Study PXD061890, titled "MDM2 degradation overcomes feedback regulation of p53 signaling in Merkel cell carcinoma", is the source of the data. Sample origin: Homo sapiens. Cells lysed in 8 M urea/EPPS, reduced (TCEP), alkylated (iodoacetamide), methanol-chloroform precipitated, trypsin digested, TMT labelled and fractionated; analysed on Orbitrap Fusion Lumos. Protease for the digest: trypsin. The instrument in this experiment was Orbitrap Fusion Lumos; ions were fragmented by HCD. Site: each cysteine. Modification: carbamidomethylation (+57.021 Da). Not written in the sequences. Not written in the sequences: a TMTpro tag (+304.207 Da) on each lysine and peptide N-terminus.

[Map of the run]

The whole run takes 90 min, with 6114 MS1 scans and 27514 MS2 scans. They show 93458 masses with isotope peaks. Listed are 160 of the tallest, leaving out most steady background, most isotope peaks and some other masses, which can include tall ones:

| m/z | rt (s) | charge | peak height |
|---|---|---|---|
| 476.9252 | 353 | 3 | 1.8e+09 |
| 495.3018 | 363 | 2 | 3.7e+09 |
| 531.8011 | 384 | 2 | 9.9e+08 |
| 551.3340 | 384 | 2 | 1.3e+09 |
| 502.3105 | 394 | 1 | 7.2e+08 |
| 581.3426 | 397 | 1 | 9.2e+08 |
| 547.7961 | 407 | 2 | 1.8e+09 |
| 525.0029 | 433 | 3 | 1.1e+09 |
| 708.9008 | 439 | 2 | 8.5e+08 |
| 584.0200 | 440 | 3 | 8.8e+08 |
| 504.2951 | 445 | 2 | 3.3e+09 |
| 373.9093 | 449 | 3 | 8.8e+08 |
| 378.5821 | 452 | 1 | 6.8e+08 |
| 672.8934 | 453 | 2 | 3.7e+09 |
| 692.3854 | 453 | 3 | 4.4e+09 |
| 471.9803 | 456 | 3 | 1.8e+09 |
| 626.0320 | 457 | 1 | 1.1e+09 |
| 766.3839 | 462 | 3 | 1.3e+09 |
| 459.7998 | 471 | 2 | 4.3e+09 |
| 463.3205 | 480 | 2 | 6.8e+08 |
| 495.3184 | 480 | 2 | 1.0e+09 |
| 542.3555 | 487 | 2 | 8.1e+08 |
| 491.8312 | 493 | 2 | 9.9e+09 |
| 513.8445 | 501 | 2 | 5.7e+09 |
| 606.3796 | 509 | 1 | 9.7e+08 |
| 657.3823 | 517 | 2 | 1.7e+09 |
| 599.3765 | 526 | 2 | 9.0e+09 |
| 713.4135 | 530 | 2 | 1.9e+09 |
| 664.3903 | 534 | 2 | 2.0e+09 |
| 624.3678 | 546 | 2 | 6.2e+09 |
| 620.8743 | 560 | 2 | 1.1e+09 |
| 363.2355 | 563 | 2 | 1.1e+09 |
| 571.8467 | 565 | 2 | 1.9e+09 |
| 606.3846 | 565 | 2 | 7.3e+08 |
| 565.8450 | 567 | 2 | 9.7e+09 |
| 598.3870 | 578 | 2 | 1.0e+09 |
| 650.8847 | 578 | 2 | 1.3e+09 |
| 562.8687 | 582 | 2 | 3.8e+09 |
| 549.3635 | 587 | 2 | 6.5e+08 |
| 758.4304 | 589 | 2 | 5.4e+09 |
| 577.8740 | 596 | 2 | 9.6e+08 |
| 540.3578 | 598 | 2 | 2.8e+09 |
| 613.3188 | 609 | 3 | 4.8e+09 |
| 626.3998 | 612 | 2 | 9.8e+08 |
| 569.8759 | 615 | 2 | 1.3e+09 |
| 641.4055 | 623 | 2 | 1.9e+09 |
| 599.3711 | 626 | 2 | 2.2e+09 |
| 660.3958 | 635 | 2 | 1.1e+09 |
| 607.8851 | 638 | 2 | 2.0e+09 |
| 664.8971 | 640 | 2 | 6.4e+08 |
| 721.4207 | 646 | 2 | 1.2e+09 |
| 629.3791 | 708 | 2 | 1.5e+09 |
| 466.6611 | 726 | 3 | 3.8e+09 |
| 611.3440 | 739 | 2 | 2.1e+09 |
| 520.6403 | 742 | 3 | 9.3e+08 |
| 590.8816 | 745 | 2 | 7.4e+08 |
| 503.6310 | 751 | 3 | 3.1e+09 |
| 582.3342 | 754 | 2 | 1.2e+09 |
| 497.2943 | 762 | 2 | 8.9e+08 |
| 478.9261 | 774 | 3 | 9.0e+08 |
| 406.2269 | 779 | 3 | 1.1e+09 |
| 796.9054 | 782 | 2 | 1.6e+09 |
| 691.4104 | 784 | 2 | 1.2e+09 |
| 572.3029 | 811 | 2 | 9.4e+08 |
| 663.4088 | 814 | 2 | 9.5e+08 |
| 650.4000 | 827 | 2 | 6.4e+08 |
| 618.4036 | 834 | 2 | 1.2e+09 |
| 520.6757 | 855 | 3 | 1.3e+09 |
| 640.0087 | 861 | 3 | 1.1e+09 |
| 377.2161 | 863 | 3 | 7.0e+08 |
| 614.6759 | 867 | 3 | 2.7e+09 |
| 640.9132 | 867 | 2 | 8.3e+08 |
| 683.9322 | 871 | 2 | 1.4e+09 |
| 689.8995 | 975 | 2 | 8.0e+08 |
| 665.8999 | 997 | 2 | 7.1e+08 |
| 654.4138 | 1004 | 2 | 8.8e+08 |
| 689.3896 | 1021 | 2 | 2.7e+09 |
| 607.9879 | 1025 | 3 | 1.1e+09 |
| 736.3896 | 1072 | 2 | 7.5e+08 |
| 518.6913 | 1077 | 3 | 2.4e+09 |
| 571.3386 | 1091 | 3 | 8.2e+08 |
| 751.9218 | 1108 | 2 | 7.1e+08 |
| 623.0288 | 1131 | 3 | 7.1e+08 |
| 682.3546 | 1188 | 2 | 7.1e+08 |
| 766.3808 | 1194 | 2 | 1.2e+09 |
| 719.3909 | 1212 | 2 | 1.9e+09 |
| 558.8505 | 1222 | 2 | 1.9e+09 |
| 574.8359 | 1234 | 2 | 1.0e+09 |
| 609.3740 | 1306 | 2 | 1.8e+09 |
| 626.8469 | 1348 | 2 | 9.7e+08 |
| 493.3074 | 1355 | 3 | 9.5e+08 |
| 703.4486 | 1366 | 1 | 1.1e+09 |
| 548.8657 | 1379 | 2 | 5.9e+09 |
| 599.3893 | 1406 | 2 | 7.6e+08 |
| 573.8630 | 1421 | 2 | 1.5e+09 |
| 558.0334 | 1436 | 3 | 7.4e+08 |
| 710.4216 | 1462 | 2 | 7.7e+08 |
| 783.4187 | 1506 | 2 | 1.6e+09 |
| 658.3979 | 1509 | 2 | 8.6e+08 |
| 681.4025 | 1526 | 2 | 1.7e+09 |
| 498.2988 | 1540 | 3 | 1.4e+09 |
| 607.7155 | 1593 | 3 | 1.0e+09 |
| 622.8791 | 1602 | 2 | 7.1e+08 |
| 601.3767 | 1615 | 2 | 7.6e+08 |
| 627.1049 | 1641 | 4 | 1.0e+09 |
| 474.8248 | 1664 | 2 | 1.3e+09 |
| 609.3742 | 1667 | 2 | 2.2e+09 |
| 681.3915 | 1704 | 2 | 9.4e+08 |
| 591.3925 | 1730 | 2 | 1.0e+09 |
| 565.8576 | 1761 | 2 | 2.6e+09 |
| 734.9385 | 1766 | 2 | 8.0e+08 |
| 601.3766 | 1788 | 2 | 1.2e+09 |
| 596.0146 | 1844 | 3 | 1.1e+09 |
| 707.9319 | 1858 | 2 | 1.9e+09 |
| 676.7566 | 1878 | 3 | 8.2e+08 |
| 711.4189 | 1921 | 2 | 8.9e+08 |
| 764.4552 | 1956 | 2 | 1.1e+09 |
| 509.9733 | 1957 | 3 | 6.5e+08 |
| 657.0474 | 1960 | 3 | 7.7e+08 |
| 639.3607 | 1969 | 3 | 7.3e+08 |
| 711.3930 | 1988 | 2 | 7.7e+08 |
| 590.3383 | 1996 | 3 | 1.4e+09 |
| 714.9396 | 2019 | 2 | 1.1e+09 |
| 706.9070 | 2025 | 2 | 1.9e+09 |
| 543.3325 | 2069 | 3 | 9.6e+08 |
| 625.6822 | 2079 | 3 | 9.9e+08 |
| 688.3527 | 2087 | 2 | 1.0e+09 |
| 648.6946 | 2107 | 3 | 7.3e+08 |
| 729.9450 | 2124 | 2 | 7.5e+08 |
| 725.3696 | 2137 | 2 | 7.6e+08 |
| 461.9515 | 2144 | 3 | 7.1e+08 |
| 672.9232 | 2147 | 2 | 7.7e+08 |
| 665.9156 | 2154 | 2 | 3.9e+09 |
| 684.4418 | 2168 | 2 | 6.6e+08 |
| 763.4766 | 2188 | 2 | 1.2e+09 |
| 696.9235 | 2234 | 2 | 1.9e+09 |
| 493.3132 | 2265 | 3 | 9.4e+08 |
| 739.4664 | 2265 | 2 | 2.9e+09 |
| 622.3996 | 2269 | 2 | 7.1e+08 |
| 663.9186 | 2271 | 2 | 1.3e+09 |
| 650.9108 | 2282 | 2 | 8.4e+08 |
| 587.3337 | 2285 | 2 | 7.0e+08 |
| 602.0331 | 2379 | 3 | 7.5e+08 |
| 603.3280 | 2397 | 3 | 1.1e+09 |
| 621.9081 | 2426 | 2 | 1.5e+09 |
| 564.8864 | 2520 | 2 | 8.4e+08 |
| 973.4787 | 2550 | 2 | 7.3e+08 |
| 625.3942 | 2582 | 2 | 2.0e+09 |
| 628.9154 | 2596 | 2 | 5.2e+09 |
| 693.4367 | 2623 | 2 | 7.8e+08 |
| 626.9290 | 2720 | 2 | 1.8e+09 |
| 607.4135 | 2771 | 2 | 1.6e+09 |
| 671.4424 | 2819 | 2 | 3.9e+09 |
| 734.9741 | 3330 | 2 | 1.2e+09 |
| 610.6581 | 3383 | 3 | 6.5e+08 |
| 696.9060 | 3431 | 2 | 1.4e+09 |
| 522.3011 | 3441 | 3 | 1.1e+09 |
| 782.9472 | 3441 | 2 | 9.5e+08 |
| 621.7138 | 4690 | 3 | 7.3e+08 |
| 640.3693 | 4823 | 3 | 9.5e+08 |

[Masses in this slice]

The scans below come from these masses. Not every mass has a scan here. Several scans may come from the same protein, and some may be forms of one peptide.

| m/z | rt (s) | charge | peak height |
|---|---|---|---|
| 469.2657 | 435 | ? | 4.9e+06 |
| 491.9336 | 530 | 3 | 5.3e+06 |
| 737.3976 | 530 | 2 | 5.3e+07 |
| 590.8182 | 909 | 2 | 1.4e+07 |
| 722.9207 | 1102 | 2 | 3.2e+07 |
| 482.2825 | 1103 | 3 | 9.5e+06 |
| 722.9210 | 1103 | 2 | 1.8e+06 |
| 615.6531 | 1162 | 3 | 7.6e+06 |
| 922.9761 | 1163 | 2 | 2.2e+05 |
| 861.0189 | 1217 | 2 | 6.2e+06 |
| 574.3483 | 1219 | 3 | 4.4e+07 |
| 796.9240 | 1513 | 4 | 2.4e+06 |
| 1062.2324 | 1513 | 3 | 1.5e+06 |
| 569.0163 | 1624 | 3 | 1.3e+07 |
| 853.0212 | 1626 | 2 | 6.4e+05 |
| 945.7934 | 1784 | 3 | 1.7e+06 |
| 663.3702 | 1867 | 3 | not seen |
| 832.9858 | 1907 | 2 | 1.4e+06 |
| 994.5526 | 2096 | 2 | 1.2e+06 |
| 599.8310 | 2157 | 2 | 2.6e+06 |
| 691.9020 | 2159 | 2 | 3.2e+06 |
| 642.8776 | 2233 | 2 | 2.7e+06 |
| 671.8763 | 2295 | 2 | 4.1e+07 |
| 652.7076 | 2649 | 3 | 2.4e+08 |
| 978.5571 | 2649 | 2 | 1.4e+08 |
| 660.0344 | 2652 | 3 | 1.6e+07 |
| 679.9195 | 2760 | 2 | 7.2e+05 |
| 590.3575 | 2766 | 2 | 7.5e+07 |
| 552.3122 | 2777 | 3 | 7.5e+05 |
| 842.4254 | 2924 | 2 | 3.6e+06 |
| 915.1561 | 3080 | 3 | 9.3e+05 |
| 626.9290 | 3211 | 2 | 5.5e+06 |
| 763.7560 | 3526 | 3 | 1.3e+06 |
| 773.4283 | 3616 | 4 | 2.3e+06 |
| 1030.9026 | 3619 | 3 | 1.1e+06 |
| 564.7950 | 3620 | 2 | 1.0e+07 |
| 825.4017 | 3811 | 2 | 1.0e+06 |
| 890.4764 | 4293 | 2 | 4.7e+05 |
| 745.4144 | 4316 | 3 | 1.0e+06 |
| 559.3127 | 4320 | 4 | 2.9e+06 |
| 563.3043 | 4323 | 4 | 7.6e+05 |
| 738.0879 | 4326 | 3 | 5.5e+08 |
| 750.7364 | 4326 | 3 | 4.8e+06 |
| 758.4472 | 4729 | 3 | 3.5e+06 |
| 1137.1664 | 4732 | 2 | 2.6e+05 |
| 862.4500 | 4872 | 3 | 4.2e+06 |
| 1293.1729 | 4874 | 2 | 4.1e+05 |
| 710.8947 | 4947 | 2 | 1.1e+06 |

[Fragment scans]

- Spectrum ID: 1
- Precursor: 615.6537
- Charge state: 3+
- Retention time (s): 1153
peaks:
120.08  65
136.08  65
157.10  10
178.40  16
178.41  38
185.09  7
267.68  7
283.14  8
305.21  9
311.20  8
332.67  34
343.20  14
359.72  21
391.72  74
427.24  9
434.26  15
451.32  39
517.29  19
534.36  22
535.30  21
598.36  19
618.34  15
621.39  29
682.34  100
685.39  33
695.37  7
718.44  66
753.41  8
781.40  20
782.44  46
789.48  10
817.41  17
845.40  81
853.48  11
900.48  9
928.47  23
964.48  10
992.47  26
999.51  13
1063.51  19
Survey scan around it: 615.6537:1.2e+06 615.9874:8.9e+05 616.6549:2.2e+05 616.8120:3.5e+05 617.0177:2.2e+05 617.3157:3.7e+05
Ranked matches:
* ETM[Oxidation]YFAPSM[Oxidation]K | 99%
Assigned peaks:
| m/z | ion |
|---|---|
| 451.32 | y1 |
| 598.36 | y2 |
| 685.39 | y3 |
| 343.20 | y3++ |
| 782.44 | y4 |
| 391.72 | y4++ |
| 853.48 | y5 |
| 427.24 | y5++ |
| 434.26 | b1 |
| 535.30 | b2 |
| 682.34 | b3 |
| 845.40 | b4 |
| 992.47 | b5 |
| 1063.51 | b6 |
| 534.36 | y2-CH4SO |
| 621.39 | y3-CH4SO |
| 311.20 | y3-CH4SO++ |
| 718.44 | y4-CH4SO |
| 359.72 | y4-CH4SO++ |
| 789.48 | y5-CH4SO |
| 517.29 | b2-H2O |
| 618.34 | b3-CH4SO |
| 781.40 | b4-CH4SO |
| 928.47 | b5-CH4SO |
| 999.51 | b6-CH4SO |
| 817.41 | a4 |
| 964.48 | a5 |
| 157.10 | internal PS-CO |
| 185.09 | internal PS |
| 120.08 | immonium F |
| 136.08 | immonium Y |
| 305.21 | intact tag |

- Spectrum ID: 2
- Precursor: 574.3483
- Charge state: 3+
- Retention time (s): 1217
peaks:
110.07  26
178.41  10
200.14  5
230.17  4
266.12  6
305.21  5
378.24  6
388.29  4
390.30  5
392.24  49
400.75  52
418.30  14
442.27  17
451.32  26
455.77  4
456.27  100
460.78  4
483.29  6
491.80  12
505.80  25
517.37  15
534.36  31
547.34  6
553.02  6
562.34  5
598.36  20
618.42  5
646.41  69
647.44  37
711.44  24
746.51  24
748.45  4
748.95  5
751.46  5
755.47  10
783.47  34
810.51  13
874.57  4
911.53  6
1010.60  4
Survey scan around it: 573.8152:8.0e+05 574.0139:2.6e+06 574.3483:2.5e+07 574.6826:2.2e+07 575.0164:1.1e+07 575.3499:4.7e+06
Ranked matches:
* IVEHQVLM[Oxidation]K | 99%
Assigned peaks:
| m/z | ion |
|---|---|
| 451.32 | y1 |
| 598.36 | y2 |
| 711.44 | y3 |
| 810.51 | y4 |
| 418.30 | b1 |
| 517.37 | b2 |
| 646.41 | b3 |
| 783.47 | b4 |
| 392.24 | b4++ |
| 911.53 | b5 |
| 456.27 | b5++ |
| 1010.60 | b6 |
| 505.80 | b6++ |
| 562.34 | b7++ |
| 534.36 | y2-CH4SO |
| 647.44 | y3-CH4SO |
| 746.51 | y4-CH4SO |
| 874.57 | y5-CH4SO |
| 390.30 | a1 |
| 618.42 | a3 |
| 755.47 | a4 |
| 553.02 | p-CH4SO+++ |
| 266.12 | internal HQ |
| 110.07 | immonium H |
| 305.21 | intact tag |

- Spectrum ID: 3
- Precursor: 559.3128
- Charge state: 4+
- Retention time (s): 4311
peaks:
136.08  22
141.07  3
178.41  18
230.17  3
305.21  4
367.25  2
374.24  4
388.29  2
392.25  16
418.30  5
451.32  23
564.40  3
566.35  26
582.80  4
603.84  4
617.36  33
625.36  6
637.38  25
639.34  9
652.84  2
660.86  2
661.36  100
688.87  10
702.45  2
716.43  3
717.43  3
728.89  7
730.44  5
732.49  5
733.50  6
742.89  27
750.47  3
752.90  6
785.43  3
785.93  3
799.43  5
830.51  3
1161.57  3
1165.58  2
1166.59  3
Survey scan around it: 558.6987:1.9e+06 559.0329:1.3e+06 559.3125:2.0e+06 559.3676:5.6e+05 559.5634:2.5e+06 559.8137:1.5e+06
Ranked matches:
* SPAGLQVLNDYLADK plus a sodium ion in place of a proton (+21.982 Da), site not determined | 90%
Assigned peaks:
| m/z | ion |
|---|---|
| 451.32 | y1 |
| 566.35 | y2 |
| 637.38 | y3 |
| 750.47 | y4 |
| 582.80 | y7++ |
| 639.34 | y8++ |
| 688.87 | y9++ |
| 752.90 | y10++ |
| 392.25 | b1 |
| 617.36 | b4 |
| 730.44 | b5 |
| 702.45 | a5 |
| 136.08 | immonium Y |
| 305.21 | intact tag |

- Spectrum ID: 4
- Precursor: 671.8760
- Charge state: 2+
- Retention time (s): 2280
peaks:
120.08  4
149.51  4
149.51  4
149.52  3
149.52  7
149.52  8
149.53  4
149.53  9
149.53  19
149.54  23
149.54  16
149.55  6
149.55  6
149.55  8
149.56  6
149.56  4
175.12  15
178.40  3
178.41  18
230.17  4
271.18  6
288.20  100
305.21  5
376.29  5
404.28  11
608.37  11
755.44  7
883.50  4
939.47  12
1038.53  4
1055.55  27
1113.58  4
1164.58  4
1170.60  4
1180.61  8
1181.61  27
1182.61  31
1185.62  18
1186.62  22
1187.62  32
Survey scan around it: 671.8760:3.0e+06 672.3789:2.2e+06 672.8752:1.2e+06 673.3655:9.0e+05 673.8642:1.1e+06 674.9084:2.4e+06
Ranked matches:
* VGFFQGDIR | 99%
Assigned peaks:
| m/z | ion |
|---|---|
| 175.12 | y1 |
| 288.20 | y2 |
| 939.47 | y8 |
| 404.28 | b1 |
| 608.37 | b3 |
| 755.44 | b4 |
| 883.50 | b5 |
| 1055.55 | b7 |
| 271.18 | y2-NH3 |
| 376.29 | a1 |
| 120.08 | immonium F |
| 305.21 | intact tag |

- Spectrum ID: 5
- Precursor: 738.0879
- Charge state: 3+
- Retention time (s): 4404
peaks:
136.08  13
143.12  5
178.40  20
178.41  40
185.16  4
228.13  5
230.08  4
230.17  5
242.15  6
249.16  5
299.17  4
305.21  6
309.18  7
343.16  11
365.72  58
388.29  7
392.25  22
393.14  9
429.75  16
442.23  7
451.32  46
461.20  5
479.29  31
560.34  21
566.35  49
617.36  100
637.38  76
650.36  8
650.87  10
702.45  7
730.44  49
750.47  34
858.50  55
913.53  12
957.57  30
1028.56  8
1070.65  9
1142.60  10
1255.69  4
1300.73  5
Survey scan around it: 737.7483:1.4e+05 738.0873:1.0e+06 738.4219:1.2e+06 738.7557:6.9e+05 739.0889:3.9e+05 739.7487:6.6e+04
Relative to scan 3, the neutral mass is about 21.98 Da lighter. The peaks in common include scan 3's b1, b4, b5, y1, y2, y3 and y4.
Ranked matches:
* SPAGLQVLNDYLADK | 99%
Assigned peaks:
| m/z | ion |
|---|---|
| 451.32 | y1 |
| 566.35 | y2 |
| 637.38 | y3 |
| 750.47 | y4 |
| 913.53 | y5 |
| 1028.56 | y6 |
| 1142.60 | y7 |
| 1255.69 | y8 |
| 392.25 | b1 |
| 560.34 | b3 |
| 617.36 | b4 |
| 730.44 | b5 |
| 858.50 | b6 |
| 957.57 | b7 |
| 1070.65 | b8 |
| 702.45 | a5 |
| 228.13 | internal QV |
| 230.08 | internal ND |
| 242.15 | internal LQ |
| 299.17 | internal GLQ |
| 343.16 | internal LND |
| 393.14 | internal NDY |
| 442.23 | internal VLND |
| 136.08 | immonium Y |
| 305.21 | intact tag |

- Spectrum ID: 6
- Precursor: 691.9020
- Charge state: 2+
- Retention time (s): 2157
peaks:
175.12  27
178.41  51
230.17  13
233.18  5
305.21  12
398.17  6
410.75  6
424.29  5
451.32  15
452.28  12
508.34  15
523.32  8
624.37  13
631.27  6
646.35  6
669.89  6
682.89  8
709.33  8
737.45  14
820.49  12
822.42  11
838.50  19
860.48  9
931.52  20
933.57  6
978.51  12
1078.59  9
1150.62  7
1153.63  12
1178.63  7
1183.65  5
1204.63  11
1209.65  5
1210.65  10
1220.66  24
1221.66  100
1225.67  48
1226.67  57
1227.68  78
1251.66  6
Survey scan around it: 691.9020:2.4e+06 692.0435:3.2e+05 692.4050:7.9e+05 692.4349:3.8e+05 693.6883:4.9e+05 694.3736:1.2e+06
Ranked matches:
* FATLTLQER | 99%
Assigned peaks:
| m/z | ion |
|---|---|
| 175.12 | y1 |
| 646.35 | y5 |
| 860.48 | y7 |
| 931.52 | y8 |
| 452.28 | b1 |
| 523.32 | b2 |
| 624.37 | b3 |
| 737.45 | b4 |
| 838.50 | b5 |
| 820.49 | b5-H2O |
| 933.57 | b6-H2O |
| 424.29 | a1 |
| 682.89 | p-H2O++ |
| 305.21 | intact tag |

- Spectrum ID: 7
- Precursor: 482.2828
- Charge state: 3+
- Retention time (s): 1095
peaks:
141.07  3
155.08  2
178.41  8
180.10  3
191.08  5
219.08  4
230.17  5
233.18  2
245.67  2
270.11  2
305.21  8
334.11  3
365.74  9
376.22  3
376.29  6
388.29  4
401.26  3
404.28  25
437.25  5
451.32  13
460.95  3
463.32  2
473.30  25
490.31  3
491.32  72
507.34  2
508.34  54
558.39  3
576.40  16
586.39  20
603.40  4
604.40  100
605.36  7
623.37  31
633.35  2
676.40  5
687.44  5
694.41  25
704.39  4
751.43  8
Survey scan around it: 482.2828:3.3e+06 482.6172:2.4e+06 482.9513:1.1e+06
Ranked matches:
* VSLM[Oxidation]ADGK | 99%
Assigned peaks:
| m/z | ion |
|---|---|
| 451.32 | y1 |
| 508.34 | y2 |
| 623.37 | y3 |
| 694.41 | y4 |
| 404.28 | b1 |
| 491.32 | b2 |
| 604.40 | b3 |
| 751.43 | b4 |
| 605.36 | y3-H2O |
| 676.40 | y4-H2O |
| 473.30 | b2-H2O |
| 586.39 | b3-H2O |
| 687.44 | b4-CH4SO |
| 376.29 | a1 |
| 463.32 | a2 |
| 576.40 | a3 |
| 460.95 | p-CH4SO+++ |
| 191.08 | internal M[Oxidation]A-CO |
| 219.08 | internal M[Oxidation]A |
| 334.11 | internal M[Oxidation]AD |
| 305.21 | intact tag |

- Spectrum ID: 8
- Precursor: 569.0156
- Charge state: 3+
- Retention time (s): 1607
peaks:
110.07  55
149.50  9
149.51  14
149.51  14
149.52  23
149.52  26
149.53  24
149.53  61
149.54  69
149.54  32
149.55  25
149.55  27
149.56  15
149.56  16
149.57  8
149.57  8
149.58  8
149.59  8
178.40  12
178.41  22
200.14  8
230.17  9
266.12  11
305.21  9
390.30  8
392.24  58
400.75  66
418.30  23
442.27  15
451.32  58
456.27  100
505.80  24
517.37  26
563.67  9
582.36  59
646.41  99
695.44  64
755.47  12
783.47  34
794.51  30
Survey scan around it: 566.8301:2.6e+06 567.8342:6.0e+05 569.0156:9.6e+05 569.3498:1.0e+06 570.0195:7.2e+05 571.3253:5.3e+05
Against scan 2, this peptide measures about 16.00 Da lighter. The peaks in common include that scan's b1, b2, b3, b4, b4++, b5++, b6++ and y1. Moved by the same mass: that scan's y2 to 582.36, y3 to 695.44, y4 to 794.51.
Ranked matches:
* IVEHQVLMK | 99%
Assigned peaks:
| m/z | ion |
|---|---|
| 451.32 | y1 |
| 582.36 | y2 |
| 695.44 | y3 |
| 794.51 | y4 |
| 418.30 | b1 |
| 517.37 | b2 |
| 646.41 | b3 |
| 783.47 | b4 |
| 392.24 | b4++ |
| 456.27 | b5++ |
| 505.80 | b6++ |
| 390.30 | a1 |
| 755.47 | a4 |
| 266.12 | internal HQ |
| 110.07 | immonium H |
| 305.21 | intact tag |

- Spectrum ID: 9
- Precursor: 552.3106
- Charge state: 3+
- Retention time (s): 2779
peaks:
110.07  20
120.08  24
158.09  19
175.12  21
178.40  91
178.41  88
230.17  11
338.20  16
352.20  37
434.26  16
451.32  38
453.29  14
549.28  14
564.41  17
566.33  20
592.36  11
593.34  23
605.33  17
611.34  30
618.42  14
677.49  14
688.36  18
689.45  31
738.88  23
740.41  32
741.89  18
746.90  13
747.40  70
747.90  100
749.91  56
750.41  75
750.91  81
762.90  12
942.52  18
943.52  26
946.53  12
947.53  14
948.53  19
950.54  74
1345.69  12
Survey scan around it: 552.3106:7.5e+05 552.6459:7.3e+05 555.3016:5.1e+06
Ranked matches:
* EDRPLFFLTGR | 99%
Assigned peaks:
| m/z | ion |
|---|---|
| 175.12 | y1 |
| 593.34 | y5 |
| 740.41 | y6 |
| 950.54 | y8 |
| 611.34 | y10++ |
| 434.26 | b1 |
| 549.28 | b2 |
| 605.33 | b7++ |
| 158.09 | y1-NH3 |
| 688.36 | b3-NH3 |
| 120.08 | immonium F |

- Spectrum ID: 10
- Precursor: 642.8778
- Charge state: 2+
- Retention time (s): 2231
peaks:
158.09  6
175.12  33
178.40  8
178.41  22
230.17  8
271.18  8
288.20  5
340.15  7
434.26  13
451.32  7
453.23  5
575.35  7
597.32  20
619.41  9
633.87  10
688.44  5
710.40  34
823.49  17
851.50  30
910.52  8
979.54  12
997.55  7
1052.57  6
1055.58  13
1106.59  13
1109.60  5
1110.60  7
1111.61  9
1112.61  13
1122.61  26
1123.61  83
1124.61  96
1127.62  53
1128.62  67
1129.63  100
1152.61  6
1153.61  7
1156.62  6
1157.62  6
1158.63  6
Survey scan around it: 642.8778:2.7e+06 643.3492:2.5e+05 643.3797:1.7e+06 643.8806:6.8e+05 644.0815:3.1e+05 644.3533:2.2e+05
Ranked matches:
* EYILSSLR | 99%
Assigned peaks:
| m/z | ion |
|---|---|
| 175.12 | y1 |
| 288.20 | y2 |
| 575.35 | y5 |
| 688.44 | y6 |
| 851.50 | y7 |
| 434.26 | b1 |
| 597.32 | b2 |
| 710.40 | b3 |
| 823.49 | b4 |
| 910.52 | b5 |
| 997.55 | b6 |
| 158.09 | y1-NH3 |
| 271.18 | y2-NH3 |
| 979.54 | b6-H2O |
| 633.87 | p-H2O++ |

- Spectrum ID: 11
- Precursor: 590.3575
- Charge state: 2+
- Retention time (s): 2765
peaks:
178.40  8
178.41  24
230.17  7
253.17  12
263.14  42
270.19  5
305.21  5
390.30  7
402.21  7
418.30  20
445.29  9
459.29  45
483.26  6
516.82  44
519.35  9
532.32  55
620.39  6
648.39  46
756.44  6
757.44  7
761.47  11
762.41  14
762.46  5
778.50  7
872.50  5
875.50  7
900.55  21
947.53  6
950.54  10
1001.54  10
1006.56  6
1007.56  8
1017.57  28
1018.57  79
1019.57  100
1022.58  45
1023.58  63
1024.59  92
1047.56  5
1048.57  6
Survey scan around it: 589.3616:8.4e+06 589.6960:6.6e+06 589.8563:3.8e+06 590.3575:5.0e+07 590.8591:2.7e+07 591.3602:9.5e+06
Ranked matches:
* ITELRPF | 95%
Assigned peaks:
| m/z | ion |
|---|---|
| 263.14 | y2 |
| 532.32 | y4 |
| 762.41 | y6 |
| 418.30 | b1 |
| 519.35 | b2 |
| 648.39 | b3 |
| 761.47 | b4 |
| 459.29 | b5++ |
| 402.21 | y3-NH3 |
| 900.55 | b5-NH3 |
| 390.30 | a1 |
| 620.39 | a3 |
| 305.21 | intact tag |

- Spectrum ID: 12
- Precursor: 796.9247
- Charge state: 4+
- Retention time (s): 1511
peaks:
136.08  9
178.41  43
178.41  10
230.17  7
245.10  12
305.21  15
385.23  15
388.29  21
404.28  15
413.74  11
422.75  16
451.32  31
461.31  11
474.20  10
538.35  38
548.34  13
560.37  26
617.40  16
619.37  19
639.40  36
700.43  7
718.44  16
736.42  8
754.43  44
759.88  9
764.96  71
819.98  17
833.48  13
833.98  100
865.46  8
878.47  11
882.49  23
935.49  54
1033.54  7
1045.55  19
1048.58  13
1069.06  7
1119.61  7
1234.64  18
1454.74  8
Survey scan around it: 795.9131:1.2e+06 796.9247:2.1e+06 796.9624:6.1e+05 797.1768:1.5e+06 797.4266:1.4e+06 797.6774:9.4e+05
Ranked matches:
* VGVGTCGIADKPM[Oxidation]TQYQDTSK | 99%
Assigned peaks:
| m/z | ion |
|---|---|
| 451.32 | y1 |
| 538.35 | y2 |
| 639.40 | y3 |
| 754.43 | y4 |
| 882.49 | y5 |
| 1045.55 | y6 |
| 759.88 | y10++ |
| 1033.54 | y12++ |
| 1069.06 | y13++ |
| 404.28 | b1 |
| 461.31 | b2 |
| 560.37 | b3 |
| 617.40 | b4 |
| 718.44 | b5 |
| 878.47 | b6 |
| 935.49 | b7 |
| 1048.58 | b8 |
| 1119.61 | b9 |
| 1234.64 | b10 |
| 833.98 | b11++ |
| 736.42 | y4-H2O |
| 865.46 | y5-NH3 |
| 1454.74 | y10-CH4SO |
| 700.43 | b5-H2O |
| 245.10 | internal PM[Oxidation] |
| 474.20 | internal PM[Oxidation]TQ |
| 548.34 | internal DK |
| 619.37 | internal ADK |
| 136.08 | immonium Y |
| 305.21 | intact tag |

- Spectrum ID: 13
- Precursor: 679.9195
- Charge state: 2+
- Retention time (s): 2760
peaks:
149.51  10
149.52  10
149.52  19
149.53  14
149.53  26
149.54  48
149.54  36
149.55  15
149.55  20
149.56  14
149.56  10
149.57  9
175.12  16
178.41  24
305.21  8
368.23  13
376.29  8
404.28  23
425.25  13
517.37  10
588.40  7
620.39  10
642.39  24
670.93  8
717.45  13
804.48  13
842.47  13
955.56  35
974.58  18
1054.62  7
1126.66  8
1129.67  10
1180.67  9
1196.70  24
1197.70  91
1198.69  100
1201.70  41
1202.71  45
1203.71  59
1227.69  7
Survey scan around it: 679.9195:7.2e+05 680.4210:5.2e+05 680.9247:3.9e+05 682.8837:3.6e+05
Ranked matches:
* VLAESLGPLR | 99%
Assigned peaks:
| m/z | ion |
|---|---|
| 175.12 | y1 |
| 642.39 | y6 |
| 842.47 | y8 |
| 955.56 | y9 |
| 404.28 | b1 |
| 517.37 | b2 |
| 588.40 | b3 |
| 717.45 | b4 |
| 804.48 | b5 |
| 974.58 | b7 |
| 368.23 | y3-NH3 |
| 425.25 | y4-NH3 |
| 376.29 | a1 |
| 305.21 | intact tag |

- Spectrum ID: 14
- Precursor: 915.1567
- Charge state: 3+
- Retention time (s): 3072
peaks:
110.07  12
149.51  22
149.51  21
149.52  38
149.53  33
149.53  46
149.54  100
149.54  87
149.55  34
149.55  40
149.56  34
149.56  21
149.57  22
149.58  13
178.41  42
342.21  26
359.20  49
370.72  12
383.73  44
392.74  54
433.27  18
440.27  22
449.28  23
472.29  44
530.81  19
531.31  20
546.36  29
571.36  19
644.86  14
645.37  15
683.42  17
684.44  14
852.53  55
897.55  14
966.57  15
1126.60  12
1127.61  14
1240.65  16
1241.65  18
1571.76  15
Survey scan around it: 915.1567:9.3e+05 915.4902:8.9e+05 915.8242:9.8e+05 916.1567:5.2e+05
Ranked matches:
* QIHTLYLDNTNCNPALVLPSR | 99%
Assigned peaks:
| m/z | ion |
|---|---|
| 359.20 | y3 |
| 472.29 | y4 |
| 571.36 | y5 |
| 684.44 | y6 |
| 852.53 | y8 |
| 966.57 | y9 |
| 1126.60 | y10 |
| 1240.65 | y11 |
| 433.27 | b1 |
| 546.36 | b2 |
| 683.42 | b3 |
| 342.21 | b3++ |
| 392.74 | b4++ |
| 897.55 | b5 |
| 449.28 | b5++ |
| 530.81 | b6++ |
| 644.86 | b8++ |
| 1241.65 | b19++ |
| 383.73 | b4-H2O++ |
| 440.27 | b5-H2O++ |
| 110.07 | immonium H |
| 531.31 | b6++ isotope |
| 645.37 | b8++ isotope |
| 1127.61 | y10 isotope |

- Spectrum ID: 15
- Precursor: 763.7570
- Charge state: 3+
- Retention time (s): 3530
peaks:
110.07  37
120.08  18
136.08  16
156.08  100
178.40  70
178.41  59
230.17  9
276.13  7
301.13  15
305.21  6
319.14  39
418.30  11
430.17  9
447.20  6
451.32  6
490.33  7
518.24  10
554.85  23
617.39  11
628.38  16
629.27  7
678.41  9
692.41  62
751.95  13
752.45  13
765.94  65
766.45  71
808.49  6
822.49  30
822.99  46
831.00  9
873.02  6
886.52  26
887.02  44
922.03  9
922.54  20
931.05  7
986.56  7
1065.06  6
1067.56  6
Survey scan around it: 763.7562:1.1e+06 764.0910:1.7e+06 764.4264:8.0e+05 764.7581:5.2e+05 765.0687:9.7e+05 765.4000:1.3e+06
Ranked matches:
* IKEEFQFLQAQYH | 99%
Assigned peaks:
| m/z | ion |
|---|---|
| 156.08 | y1 |
| 319.14 | y2 |
| 447.20 | y3 |
| 518.24 | y4 |
| 418.30 | b1 |
| 490.33 | b3++ |
| 554.85 | b4++ |
| 628.38 | b5++ |
| 692.41 | b6++ |
| 765.94 | b7++ |
| 822.49 | b8++ |
| 886.52 | b9++ |
| 922.03 | b10++ |
| 301.13 | y2-H2O |
| 430.17 | y3-NH3 |
| 629.27 | y5-NH3 |
| 276.13 | internal FQ |
| 110.07 | immonium H |
| 120.08 | immonium F |
| 136.08 | immonium Y |
| 305.21 | intact tag |
| 766.45 | b7++ isotope |
| 822.99 | b8++ isotope |
| 887.02 | b9++ isotope |
| 922.54 | b10++ isotope |

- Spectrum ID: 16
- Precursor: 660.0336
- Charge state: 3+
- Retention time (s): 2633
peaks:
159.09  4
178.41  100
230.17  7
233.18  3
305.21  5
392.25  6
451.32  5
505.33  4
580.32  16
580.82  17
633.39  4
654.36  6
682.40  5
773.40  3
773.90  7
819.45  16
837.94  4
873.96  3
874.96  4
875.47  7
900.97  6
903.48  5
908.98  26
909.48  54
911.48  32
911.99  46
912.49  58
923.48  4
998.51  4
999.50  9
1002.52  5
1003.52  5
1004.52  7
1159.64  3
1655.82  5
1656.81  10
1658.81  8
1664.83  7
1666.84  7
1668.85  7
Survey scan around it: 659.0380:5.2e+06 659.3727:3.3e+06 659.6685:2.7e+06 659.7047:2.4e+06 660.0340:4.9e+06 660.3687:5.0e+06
Ranked matches: no confident match

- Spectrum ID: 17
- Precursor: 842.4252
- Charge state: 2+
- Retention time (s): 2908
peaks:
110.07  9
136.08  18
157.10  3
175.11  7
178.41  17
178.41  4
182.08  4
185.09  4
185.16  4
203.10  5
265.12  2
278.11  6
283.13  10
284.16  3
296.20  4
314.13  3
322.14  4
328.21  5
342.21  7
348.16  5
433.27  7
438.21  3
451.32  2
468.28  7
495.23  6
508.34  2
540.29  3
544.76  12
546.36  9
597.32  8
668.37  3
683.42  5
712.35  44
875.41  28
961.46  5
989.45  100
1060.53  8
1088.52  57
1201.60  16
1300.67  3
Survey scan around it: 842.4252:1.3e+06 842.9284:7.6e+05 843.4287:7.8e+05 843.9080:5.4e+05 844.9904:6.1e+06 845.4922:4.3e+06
Ranked matches:
* YEDYNVIVTTY | 99%
Assigned peaks:
| m/z | ion |
|---|---|
| 182.08 | y1 |
| 283.13 | y2 |
| 468.28 | b1 |
| 597.32 | b2 |
| 712.35 | b3 |
| 875.41 | b4 |
| 989.45 | b5 |
| 1088.52 | b6 |
| 1201.60 | b7 |
| 1300.67 | b8 |
| 265.12 | y2-H2O |
| 961.46 | a5 |
| 1060.53 | a6 |
| 175.11 | internal TT-CO |
| 185.09 | internal TT-H2O |
| 203.10 | internal TT |
| 278.11 | internal YN |
| 136.08 | immonium Y |

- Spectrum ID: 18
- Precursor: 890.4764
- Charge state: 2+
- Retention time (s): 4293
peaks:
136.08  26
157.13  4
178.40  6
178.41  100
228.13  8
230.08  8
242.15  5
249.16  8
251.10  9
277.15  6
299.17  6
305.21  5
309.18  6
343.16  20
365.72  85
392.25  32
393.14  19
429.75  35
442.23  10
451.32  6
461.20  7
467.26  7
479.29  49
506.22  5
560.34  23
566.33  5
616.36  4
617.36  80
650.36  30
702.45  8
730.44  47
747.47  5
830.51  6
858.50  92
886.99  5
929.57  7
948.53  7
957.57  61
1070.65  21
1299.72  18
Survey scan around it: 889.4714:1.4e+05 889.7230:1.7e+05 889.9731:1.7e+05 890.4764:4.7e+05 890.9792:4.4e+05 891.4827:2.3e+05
Against scan 5, the neutral mass is about 432.30 Da lighter. Recurring here: scan 5's b1, b3, b4, b5, b6, b7 and b8.
Ranked matches:
* SPAGLQVLNDYLAD | 99%
Assigned peaks:
| m/z | ion |
|---|---|
| 392.25 | b1 |
| 560.34 | b3 |
| 617.36 | b4 |
| 730.44 | b5 |
| 858.50 | b6 |
| 957.57 | b7 |
| 1070.65 | b8 |
| 1299.72 | b10 |
| 702.45 | a5 |
| 830.51 | a6 |
| 929.57 | a7 |
| 228.13 | internal QV |
| 230.08 | internal ND |
| 242.15 | internal LQ |
| 249.16 | internal YL-CO |
| 277.15 | internal YL |
| 299.17 | internal GLQ |
| 343.16 | internal LND |
| 393.14 | internal NDY |
| 442.23 | internal VLND |
| 467.26 | internal PAGLQ |
| 506.22 | internal LNDY |
| 566.33 | internal PAGLQV |
| 136.08 | immonium Y |
| 305.21 | intact tag |

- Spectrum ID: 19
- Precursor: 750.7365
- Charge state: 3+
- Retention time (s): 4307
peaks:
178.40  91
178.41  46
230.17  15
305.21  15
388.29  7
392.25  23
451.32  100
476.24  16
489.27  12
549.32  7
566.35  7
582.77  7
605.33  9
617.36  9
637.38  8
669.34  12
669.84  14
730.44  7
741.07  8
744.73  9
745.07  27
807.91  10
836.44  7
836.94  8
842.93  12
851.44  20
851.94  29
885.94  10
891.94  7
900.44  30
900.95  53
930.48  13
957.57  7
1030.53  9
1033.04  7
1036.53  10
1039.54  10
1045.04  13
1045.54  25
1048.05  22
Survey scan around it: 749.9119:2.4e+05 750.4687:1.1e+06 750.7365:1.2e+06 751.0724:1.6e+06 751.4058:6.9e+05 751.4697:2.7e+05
Against scan 5, the neutral mass is about 37.95 Da heavier. Shared peaks include scan 5's b1, b4, b5, b7, y1, y2 and y3.
Ranked matches:
* SPAGLQVLNDYLADK with a calcium ion in place of two protons (+37.947 Da); the site is not settled | 90%
Assigned peaks:
| m/z | ion |
|---|---|
| 451.32 | y1 |
| 566.35 | y2 |
| 637.38 | y3 |
| 392.25 | b1 |
| 617.36 | b4 |
| 730.44 | b5 |
| 957.57 | b7 |
| 549.32 | y2-NH3 |
| 836.94 | y12-H2O++ |
| 744.73 | p-H2O+++ |
| 745.07 | p-NH3+++ |
| 305.21 | intact tag |

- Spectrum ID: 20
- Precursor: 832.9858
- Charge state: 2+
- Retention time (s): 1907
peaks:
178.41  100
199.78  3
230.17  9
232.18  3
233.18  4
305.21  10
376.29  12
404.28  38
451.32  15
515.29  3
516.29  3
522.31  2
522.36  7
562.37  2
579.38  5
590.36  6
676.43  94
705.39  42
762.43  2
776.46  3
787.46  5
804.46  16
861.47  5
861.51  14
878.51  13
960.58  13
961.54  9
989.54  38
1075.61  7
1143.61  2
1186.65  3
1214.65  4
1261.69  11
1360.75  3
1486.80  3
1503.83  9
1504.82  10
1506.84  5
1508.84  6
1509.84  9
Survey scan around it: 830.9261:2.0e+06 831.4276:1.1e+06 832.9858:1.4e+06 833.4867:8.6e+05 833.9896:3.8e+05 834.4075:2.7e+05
Ranked matches:
* VWDVGQPGAK | 99%
Assigned peaks:
| m/z | ion |
|---|---|
| 451.32 | y1 |
| 522.36 | y2 |
| 579.38 | y3 |
| 676.43 | y4 |
| 861.51 | y6 |
| 960.58 | y7 |
| 1075.61 | y8 |
| 1261.69 | y9 |
| 404.28 | b1 |
| 590.36 | b2 |
| 705.39 | b3 |
| 804.46 | b4 |
| 861.47 | b5 |
| 989.54 | b6 |
| 1143.61 | b8 |
| 1214.65 | b9 |
| 787.46 | y5-NH3 |
| 376.29 | a1 |
| 562.37 | a2 |
| 776.46 | a4 |
| 961.54 | a6 |
| 1186.65 | a9 |
| 305.21 | intact tag |

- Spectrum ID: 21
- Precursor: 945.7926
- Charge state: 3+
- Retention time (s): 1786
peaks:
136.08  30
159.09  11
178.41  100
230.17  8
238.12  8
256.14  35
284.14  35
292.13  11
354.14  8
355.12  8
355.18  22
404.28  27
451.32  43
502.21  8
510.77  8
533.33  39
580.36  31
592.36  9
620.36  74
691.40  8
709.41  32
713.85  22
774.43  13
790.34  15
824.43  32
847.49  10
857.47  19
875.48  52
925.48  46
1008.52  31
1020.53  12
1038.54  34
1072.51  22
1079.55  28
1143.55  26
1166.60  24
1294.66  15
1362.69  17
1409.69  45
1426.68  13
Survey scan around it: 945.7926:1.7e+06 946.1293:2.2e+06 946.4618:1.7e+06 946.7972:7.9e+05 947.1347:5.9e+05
Ranked matches:
* VESPGTYQQDPWAM[Oxidation]TDEEK | 99%
Assigned peaks:
| m/z | ion |
|---|---|
| 451.32 | y1 |
| 580.36 | y2 |
| 709.41 | y3 |
| 824.43 | y4 |
| 925.48 | y5 |
| 1072.51 | y6 |
| 1143.55 | y7 |
| 1426.68 | y9 |
| 713.85 | y9++ |
| 404.28 | b1 |
| 533.33 | b2 |
| 620.36 | b3 |
| 774.43 | b5 |
| 875.48 | b6 |
| 1038.54 | b7 |
| 1166.60 | b8 |
| 1294.66 | b9 |
| 1409.69 | b10 |
| 691.40 | y3-H2O |
| 1008.52 | y6-CH4SO |
| 1079.55 | y7-CH4SO |
| 1362.69 | y9-CH4SO |
| 857.47 | b6-H2O |
| 1020.53 | b7-H2O |
| 592.36 | a3 |
| 847.49 | a6 |
| 256.14 | internal PW-CO |
| 284.14 | internal PW |
| 292.13 | internal YQ |
| 355.18 | internal PWA |
| 502.21 | internal PWAM[Oxidation] |
| 136.08 | immonium Y |
| 159.09 | immonium W |

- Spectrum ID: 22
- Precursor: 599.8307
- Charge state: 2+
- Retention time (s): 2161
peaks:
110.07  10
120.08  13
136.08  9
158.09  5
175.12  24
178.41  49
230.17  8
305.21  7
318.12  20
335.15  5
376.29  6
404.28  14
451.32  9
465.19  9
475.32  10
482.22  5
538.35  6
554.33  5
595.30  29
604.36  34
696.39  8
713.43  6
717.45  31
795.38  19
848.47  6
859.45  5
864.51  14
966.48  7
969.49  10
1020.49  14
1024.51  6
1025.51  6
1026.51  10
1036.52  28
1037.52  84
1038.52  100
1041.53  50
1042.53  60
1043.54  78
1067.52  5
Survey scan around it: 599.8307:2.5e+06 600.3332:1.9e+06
Ranked matches:
* VAELFCR | 99%
Assigned peaks:
| m/z | ion |
|---|---|
| 175.12 | y1 |
| 335.15 | y2 |
| 482.22 | y3 |
| 595.30 | y4 |
| 795.38 | y6 |
| 404.28 | b1 |
| 475.32 | b2 |
| 604.36 | b3 |
| 717.45 | b4 |
| 864.51 | b5 |
| 158.09 | y1-NH3 |
| 318.12 | y2-NH3 |
| 465.19 | y3-NH3 |
| 376.29 | a1 |
| 120.08 | immonium F |
| 305.21 | intact tag |

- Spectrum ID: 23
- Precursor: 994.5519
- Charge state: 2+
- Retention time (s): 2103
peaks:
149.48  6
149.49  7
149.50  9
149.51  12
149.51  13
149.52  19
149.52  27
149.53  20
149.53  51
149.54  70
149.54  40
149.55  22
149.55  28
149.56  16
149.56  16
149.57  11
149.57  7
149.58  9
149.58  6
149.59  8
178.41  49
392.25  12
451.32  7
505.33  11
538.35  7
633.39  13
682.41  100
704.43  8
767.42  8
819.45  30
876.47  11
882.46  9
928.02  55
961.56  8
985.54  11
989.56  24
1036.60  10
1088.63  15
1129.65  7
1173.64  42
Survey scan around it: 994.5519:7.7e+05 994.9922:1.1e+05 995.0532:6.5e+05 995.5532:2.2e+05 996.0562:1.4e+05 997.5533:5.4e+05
Ranked matches:
* SIQADGLVW[Dioxidation]GSSK | 90%
Assigned peaks:
| m/z | ion |
|---|---|
| 451.32 | y1 |
| 538.35 | y2 |
| 682.41 | y4 |
| 392.25 | b1 |
| 505.33 | b2 |
| 633.39 | b3 |
| 704.43 | b4 |
| 819.45 | b5 |
| 876.47 | b6 |
| 989.56 | b7 |
| 1088.63 | b8 |
| 882.46 | y5-H2O |
| 961.56 | a7 |
| 985.54 | p-H2O++ |

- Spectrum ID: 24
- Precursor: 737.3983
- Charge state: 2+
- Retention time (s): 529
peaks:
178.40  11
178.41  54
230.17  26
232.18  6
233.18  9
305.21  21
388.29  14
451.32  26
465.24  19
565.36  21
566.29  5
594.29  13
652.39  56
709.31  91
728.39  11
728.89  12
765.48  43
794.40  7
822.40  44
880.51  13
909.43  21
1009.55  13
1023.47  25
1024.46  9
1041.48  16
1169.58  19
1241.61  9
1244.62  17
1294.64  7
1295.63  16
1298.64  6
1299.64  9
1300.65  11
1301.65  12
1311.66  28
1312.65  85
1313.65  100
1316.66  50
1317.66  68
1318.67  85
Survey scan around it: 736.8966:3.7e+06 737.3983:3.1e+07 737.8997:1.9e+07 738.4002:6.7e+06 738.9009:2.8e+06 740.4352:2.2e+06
Ranked matches:
* CEDISNK | 99%
Assigned peaks:
| m/z | ion |
|---|---|
| 451.32 | y1 |
| 565.36 | y2 |
| 652.39 | y3 |
| 765.48 | y4 |
| 880.51 | y5 |
| 1009.55 | y6 |
| 465.24 | b1 |
| 594.29 | b2 |
| 709.31 | b3 |
| 822.40 | b4 |
| 909.43 | b5 |
| 1023.47 | b6 |
| 566.29 | a2 |
| 794.40 | a4 |
| 728.39 | p-H2O++ |
| 728.89 | p-NH3++ |
| 305.21 | intact tag |

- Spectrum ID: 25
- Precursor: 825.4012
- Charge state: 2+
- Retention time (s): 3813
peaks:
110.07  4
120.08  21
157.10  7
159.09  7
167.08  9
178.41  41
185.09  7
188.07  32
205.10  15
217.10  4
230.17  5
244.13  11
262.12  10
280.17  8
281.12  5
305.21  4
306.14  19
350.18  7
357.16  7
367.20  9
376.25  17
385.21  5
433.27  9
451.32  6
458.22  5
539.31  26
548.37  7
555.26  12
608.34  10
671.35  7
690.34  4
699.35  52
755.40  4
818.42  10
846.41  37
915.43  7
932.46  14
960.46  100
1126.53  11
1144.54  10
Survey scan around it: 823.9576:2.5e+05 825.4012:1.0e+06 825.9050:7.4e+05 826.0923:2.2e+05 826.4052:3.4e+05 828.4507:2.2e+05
Ranked matches:
* AYCFNPSLSTW | 99%
Assigned peaks:
| m/z | ion |
|---|---|
| 205.10 | y1 |
| 306.14 | y2 |
| 690.34 | y6 |
| 376.25 | b1 |
| 539.31 | b2 |
| 699.35 | b3 |
| 846.41 | b4 |
| 960.46 | b5 |
| 1144.54 | b7 |
| 1126.53 | b7-H2O |
| 671.35 | a3 |
| 818.42 | a4 |
| 932.46 | a5 |
| 157.10 | internal PS-CO |
| 167.08 | internal PS-H2O |
| 185.09 | internal PS |
| 262.12 | internal FN |
| 385.21 | internal PSLS |
| 120.08 | immonium F |
| 159.09 | immonium W |
| 305.21 | intact tag |

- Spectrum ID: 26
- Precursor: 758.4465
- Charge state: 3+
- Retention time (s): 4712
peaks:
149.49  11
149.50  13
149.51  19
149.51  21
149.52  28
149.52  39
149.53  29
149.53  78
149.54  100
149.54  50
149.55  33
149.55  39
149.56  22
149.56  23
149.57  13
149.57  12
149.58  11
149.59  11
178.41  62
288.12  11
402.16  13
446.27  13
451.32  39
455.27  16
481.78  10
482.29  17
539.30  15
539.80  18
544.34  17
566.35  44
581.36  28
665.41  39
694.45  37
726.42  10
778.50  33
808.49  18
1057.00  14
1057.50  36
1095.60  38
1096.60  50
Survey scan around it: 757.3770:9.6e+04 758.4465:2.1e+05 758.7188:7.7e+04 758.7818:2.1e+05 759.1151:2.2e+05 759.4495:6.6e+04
Ranked matches:
* YIINTADISTVIVDK | 99%
Assigned peaks:
| m/z | ion |
|---|---|
| 451.32 | y1 |
| 566.35 | y2 |
| 665.41 | y3 |
| 778.50 | y4 |
| 581.36 | b2 |
| 694.45 | b3 |
| 808.49 | b4 |
| 1095.60 | b7 |
| 288.12 | internal TAD |
| 402.16 | internal NTAD |
| 1096.60 | b7 isotope |

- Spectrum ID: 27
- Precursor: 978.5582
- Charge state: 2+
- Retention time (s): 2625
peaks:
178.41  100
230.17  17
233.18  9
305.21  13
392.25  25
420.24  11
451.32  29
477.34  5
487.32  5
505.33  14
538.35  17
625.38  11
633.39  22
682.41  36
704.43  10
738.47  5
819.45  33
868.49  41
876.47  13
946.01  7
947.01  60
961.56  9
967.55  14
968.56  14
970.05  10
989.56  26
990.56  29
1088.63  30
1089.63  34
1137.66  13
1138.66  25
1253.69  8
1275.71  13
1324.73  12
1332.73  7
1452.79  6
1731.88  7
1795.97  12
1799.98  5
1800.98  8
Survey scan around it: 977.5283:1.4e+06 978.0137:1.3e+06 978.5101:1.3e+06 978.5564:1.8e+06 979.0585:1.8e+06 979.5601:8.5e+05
Compared with scan 23, this peptide measures about 31.99 Da lighter. The peaks in common include scan 23's b4, b5, b6, b7, b8, y1, y2 and y4.
Ranked matches:
* SIQADGLVWGSSK | 99%
Assigned peaks:
| m/z | ion |
|---|---|
| 451.32 | y1 |
| 538.35 | y2 |
| 625.38 | y3 |
| 682.41 | y4 |
| 868.49 | y5 |
| 967.55 | y6 |
| 1137.66 | y8 |
| 392.25 | b1 |
| 505.33 | b2 |
| 633.39 | b3 |
| 704.43 | b4 |
| 819.45 | b5 |
| 876.47 | b6 |
| 989.56 | b7 |
| 1088.63 | b8 |
| 487.32 | b2-H2O |
| 477.34 | a2 |
| 961.56 | a7 |
| 305.21 | intact tag |
| 968.56 | y6 isotope |
| 990.56 | b7 isotope |
| 1089.63 | b8 isotope |

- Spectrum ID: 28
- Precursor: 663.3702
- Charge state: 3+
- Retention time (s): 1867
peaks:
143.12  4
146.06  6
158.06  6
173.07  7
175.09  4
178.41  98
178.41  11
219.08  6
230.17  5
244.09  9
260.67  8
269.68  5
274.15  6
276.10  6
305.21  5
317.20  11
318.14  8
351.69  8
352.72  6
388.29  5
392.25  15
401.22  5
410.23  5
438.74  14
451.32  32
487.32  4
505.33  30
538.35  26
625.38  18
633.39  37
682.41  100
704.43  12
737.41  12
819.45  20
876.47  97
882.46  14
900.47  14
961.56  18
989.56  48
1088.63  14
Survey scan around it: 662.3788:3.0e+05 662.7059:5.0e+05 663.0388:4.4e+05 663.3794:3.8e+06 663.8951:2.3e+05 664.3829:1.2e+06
The same neutral mass as scan 23, at another charge, but 4 min earlier. Recurring here: that scan's b4, b5, b6, b7, b8, y1, y2 and y4.
Ranked matches:
* SIQADGLVW[Dioxidation]GSSK | 90%
Assigned peaks:
| m/z | ion |
|---|---|
| 451.32 | y1 |
| 538.35 | y2 |
| 269.68 | y2++ |
| 625.38 | y3 |
| 682.41 | y4 |
| 900.47 | y5 |
| 392.25 | b1 |
| 505.33 | b2 |
| 633.39 | b3 |
| 704.43 | b4 |
| 819.45 | b5 |
| 876.47 | b6 |
| 989.56 | b7 |
| 1088.63 | b8 |
| 260.67 | y2-H2O++ |
| 882.46 | y5-H2O |
| 487.32 | b2-H2O |
| 961.56 | a7 |
| 244.09 | internal ADG |
| 276.10 | internal W[Dioxidation]G |
| 318.14 | internal VW[Dioxidation] |
| 305.21 | intact tag |

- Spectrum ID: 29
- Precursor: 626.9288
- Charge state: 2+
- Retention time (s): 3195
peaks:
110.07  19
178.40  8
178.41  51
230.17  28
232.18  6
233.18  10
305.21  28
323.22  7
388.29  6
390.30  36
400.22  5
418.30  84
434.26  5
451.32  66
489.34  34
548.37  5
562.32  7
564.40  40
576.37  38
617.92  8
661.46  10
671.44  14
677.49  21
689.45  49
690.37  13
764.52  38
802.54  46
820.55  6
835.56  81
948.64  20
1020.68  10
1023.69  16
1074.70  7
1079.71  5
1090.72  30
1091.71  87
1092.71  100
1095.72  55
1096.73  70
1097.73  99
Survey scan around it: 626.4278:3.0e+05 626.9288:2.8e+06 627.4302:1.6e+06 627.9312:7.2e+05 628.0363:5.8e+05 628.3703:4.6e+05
Ranked matches: no peptide assigned

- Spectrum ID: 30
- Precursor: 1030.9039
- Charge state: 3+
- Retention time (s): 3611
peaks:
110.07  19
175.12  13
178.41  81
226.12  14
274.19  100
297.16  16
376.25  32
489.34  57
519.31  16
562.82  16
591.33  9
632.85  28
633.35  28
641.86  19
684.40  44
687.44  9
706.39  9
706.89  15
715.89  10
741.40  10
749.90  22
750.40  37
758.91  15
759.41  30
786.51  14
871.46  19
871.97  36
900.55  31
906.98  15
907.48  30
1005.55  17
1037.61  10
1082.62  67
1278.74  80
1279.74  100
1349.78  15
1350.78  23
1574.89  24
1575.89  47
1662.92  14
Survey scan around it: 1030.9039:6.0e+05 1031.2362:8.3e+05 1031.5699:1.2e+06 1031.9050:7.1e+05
Ranked matches:
* AIPTVNHSGTFSPQAPVPTTVPVVDVR | 99%
Assigned peaks:
| m/z | ion |
|---|---|
| 175.12 | y1 |
| 274.19 | y2 |
| 684.40 | y6 |
| 1082.62 | y10 |
| 1278.74 | y12 |
| 1349.78 | y13 |
| 1574.89 | y15 |
| 376.25 | b1 |
| 489.34 | b2 |
| 687.44 | b4 |
| 786.51 | b5 |
| 900.55 | b6 |
| 1037.61 | b7 |
| 519.31 | b7++ |
| 562.82 | b8++ |
| 591.33 | b9++ |
| 641.86 | b10++ |
| 758.91 | b12++ |
| 871.46 | b14++ |
| 906.98 | b15++ |
| 632.85 | b10-H2O++ |
| 706.39 | b11-H2O++ |
| 749.90 | b12-H2O++ |
| 226.12 | internal PQ |
| 297.16 | internal PQA |
| 110.07 | immonium H |
| 633.35 | b10-H2O++ isotope |
| 706.89 | b11-H2O++ isotope |
| 750.40 | b12-H2O++ isotope |
| 871.97 | b14++ isotope |
| 907.48 | b15++ isotope |
| 1279.74 | y12 isotope |
| 1350.78 | y13 isotope |

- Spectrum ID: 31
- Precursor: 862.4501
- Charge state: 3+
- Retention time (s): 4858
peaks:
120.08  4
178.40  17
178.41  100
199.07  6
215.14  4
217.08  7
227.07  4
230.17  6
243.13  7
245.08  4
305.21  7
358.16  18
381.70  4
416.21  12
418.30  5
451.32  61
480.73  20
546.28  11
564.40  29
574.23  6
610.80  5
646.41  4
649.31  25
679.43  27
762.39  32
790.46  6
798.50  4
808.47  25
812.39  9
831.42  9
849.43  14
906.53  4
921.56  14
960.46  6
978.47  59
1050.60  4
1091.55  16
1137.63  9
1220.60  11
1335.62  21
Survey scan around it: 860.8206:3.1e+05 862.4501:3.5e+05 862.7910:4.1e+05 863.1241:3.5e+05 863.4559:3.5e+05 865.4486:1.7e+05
Ranked matches:
* NDDISELEDLSELEDLK | 99%
Assigned peaks:
| m/z | ion |
|---|---|
| 451.32 | y1 |
| 564.40 | y2 |
| 679.43 | y3 |
| 808.47 | y4 |
| 921.56 | y5 |
| 1050.60 | y6 |
| 1137.63 | y7 |
| 649.31 | b3 |
| 762.39 | b4 |
| 849.43 | b5 |
| 978.47 | b6 |
| 1091.55 | b7 |
| 1220.60 | b8 |
| 1335.62 | b9 |
| 790.46 | y4-H2O |
| 831.42 | b5-H2O |
| 960.46 | b6-H2O |
| 199.07 | internal SE-H2O |
| 215.14 | internal EL-CO |
| 217.08 | internal SE |
| 227.07 | internal ED-H2O |
| 243.13 | internal EL |
| 245.08 | internal ED |
| 358.16 | internal LED |
| 305.21 | intact tag |

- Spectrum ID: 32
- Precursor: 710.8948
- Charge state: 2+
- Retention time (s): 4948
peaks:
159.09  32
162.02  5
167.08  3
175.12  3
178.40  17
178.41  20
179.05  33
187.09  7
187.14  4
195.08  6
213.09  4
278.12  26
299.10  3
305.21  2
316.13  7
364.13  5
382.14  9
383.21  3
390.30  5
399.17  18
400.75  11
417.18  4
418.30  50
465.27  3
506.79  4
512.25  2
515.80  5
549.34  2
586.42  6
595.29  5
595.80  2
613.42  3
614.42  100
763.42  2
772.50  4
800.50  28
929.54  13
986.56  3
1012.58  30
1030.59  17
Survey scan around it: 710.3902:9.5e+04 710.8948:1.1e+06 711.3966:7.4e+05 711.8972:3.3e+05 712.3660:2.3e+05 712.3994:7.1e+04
Ranked matches:
* LPVWETIVC | 99%
Assigned peaks:
| m/z | ion |
|---|---|
| 179.05 | y1 |
| 278.12 | y2 |
| 418.30 | b1 |
| 614.42 | b3 |
| 800.50 | b4 |
| 929.54 | b5 |
| 1030.59 | b6 |
| 1012.58 | b6-H2O |
| 390.30 | a1 |
| 586.42 | a3 |
| 772.50 | a4 |
| 316.13 | internal WE |
| 383.21 | internal PVW |
| 399.17 | internal WET-H2O |
| 417.18 | internal WET |
| 512.25 | internal PVWE |
| 159.09 | immonium W |
| 305.21 | intact tag |

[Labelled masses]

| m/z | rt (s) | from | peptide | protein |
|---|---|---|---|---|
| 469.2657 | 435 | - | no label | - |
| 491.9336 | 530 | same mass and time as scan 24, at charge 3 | CEDISNK | SMARCAD1 |
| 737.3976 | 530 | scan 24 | CEDISNK | SMARCAD1 |
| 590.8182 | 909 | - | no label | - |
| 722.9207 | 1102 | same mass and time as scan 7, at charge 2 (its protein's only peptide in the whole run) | VSLM[Oxidation]ADGK | ZFP91 (rests on one peptide) |
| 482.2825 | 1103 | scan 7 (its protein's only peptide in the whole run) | VSLM[Oxidation]ADGK | ZFP91 (rests on one peptide) |
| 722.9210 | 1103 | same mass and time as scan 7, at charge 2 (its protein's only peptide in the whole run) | VSLM[Oxidation]ADGK | ZFP91 (rests on one peptide) |
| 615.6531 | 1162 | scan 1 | ETM[Oxidation]YFAPSM[Oxidation]K | NAF1 |
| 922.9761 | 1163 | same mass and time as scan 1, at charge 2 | ETM[Oxidation]YFAPSM[Oxidation]K | NAF1 |
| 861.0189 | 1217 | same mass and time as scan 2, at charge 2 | IVEHQVLM[Oxidation]K | CAMK4 |
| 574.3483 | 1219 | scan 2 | IVEHQVLM[Oxidation]K | CAMK4 |
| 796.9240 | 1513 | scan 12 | VGVGTCGIADKPM[Oxidation]TQYQDTSK | SMNDC1 |
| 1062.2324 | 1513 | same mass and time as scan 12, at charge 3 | VGVGTCGIADKPM[Oxidation]TQYQDTSK | SMNDC1 |
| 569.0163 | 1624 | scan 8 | IVEHQVLMK | CAMK4 |
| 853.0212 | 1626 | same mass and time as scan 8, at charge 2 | IVEHQVLMK | CAMK4 |
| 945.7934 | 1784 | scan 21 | VESPGTYQQDPWAM[Oxidation]TDEEK | AIP |
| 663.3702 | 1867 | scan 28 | SIQADGLVW[Dioxidation]GSSK | EEF1B2 |
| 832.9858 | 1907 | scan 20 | VWDVGQPGAK | TLE2 |
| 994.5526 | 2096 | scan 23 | SIQADGLVW[Dioxidation]GSSK | EEF1B2 |
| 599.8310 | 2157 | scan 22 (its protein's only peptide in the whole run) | VAELFCR | TRIM14 (rests on one peptide) |
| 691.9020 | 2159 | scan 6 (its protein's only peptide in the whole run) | FATLTLQER | DMWD (rests on one peptide) |
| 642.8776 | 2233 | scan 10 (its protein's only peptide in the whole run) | EYILSSLR | SLC17A5 (rests on one peptide) |
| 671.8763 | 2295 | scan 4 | VGFFQGDIR | ACSL6 (or a close relative) |
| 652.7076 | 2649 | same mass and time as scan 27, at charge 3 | SIQADGLVWGSSK | EEF1B2 |
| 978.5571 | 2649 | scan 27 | SIQADGLVWGSSK | EEF1B2 |
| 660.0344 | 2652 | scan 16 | no label | - |
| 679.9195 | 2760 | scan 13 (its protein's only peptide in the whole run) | VLAESLGPLR | TPRN (rests on one peptide) |
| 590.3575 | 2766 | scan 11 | ITELRPF | SMARCAD1 |
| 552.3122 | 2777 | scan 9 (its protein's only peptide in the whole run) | EDRPLFFLTGR | GREB1 (rests on one peptide) |
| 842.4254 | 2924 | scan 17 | YEDYNVIVTTY | SMARCAD1 |
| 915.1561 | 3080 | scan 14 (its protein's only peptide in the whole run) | QIHTLYLDNTNCNPALVLPSR | DCLRE1B (rests on one peptide) |
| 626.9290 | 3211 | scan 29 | no label | - |
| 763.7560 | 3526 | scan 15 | IKEEFQFLQAQYH | TLE2 (or a close relative) |
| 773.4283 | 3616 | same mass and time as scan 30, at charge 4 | AIPTVNHSGTFSPQAPVPTTVPVVDVR | PKN2 |
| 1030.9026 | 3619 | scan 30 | AIPTVNHSGTFSPQAPVPTTVPVVDVR | PKN2 |
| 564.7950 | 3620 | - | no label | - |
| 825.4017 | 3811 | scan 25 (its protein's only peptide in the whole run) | AYCFNPSLSTW | HIRA (rests on one peptide) |
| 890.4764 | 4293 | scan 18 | SPAGLQVLNDYLAD | EEF1B2 |
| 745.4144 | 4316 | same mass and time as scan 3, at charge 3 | SPAGLQVLNDYLADK plus a sodium ion in place of a proton (+21.982 Da), site not determined | EEF1B2 |
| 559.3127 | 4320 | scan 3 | SPAGLQVLNDYLADK + a sodium ion in place of a proton (+21.982 Da) (site open) | EEF1B2 |
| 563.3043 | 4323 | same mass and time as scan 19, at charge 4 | SPAGLQVLNDYLADK and a calcium ion in place of two protons (+37.947 Da), position not fixed by the fragments | EEF1B2 |
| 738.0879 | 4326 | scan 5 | SPAGLQVLNDYLADK | EEF1B2 |
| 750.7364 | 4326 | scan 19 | SPAGLQVLNDYLADK and a calcium ion in place of two protons (+37.947 Da), position not fixed by the fragments | EEF1B2 |
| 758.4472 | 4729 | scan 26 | YIINTADISTVIVDK | ACSL6 |
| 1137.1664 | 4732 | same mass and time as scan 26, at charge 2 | YIINTADISTVIVDK | ACSL6 |
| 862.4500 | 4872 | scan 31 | NDDISELEDLSELEDLK | SMARCAD1 |
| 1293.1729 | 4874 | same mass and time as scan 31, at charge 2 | NDDISELEDLSELEDLK | SMARCAD1 |
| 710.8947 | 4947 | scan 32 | LPVWETIVC | AIP |

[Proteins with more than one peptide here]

- Scans 3, 5, 18, 19, 23, 27 and 28: 3 peptides of Elongation factor 1-beta (EEF1B2, P24534). These scans cover residues 8-22 and 164-176 of its 225 residues.
- Scans 4 and 26: 2 peptides of Long-chain-fatty-acid--CoA ligase 6 (ACSL6, Q9UKU0). These scans cover residues 188-202 and 341-349 of its 697 residues. 1 of the peptides could also come from a close relative.
- Scans 11, 17, 24 and 31: 4 peptides of SWI/SNF-related matrix-associated actin-dependent regulator of chromatin subfamily A containing DEAD/H box 1 (SMARCAD1, Q9H4L7). These scans cover residues 142-158, 415-421, 462-468 and 594-604 of its 1026 residues.
- Scans 15 and 20: 2 peptides of Transducin-like enhancer protein 2 (TLE2, Q04725). These scans cover residues 28-40 and 482-491 of its 743 residues. 1 of the peptides could also come from a close relative.
- Scans 21 and 32: 2 peptides of AH receptor-interacting protein (AIP, O00170). These scans cover residues 70-78 and 157-175 of its 330 residues.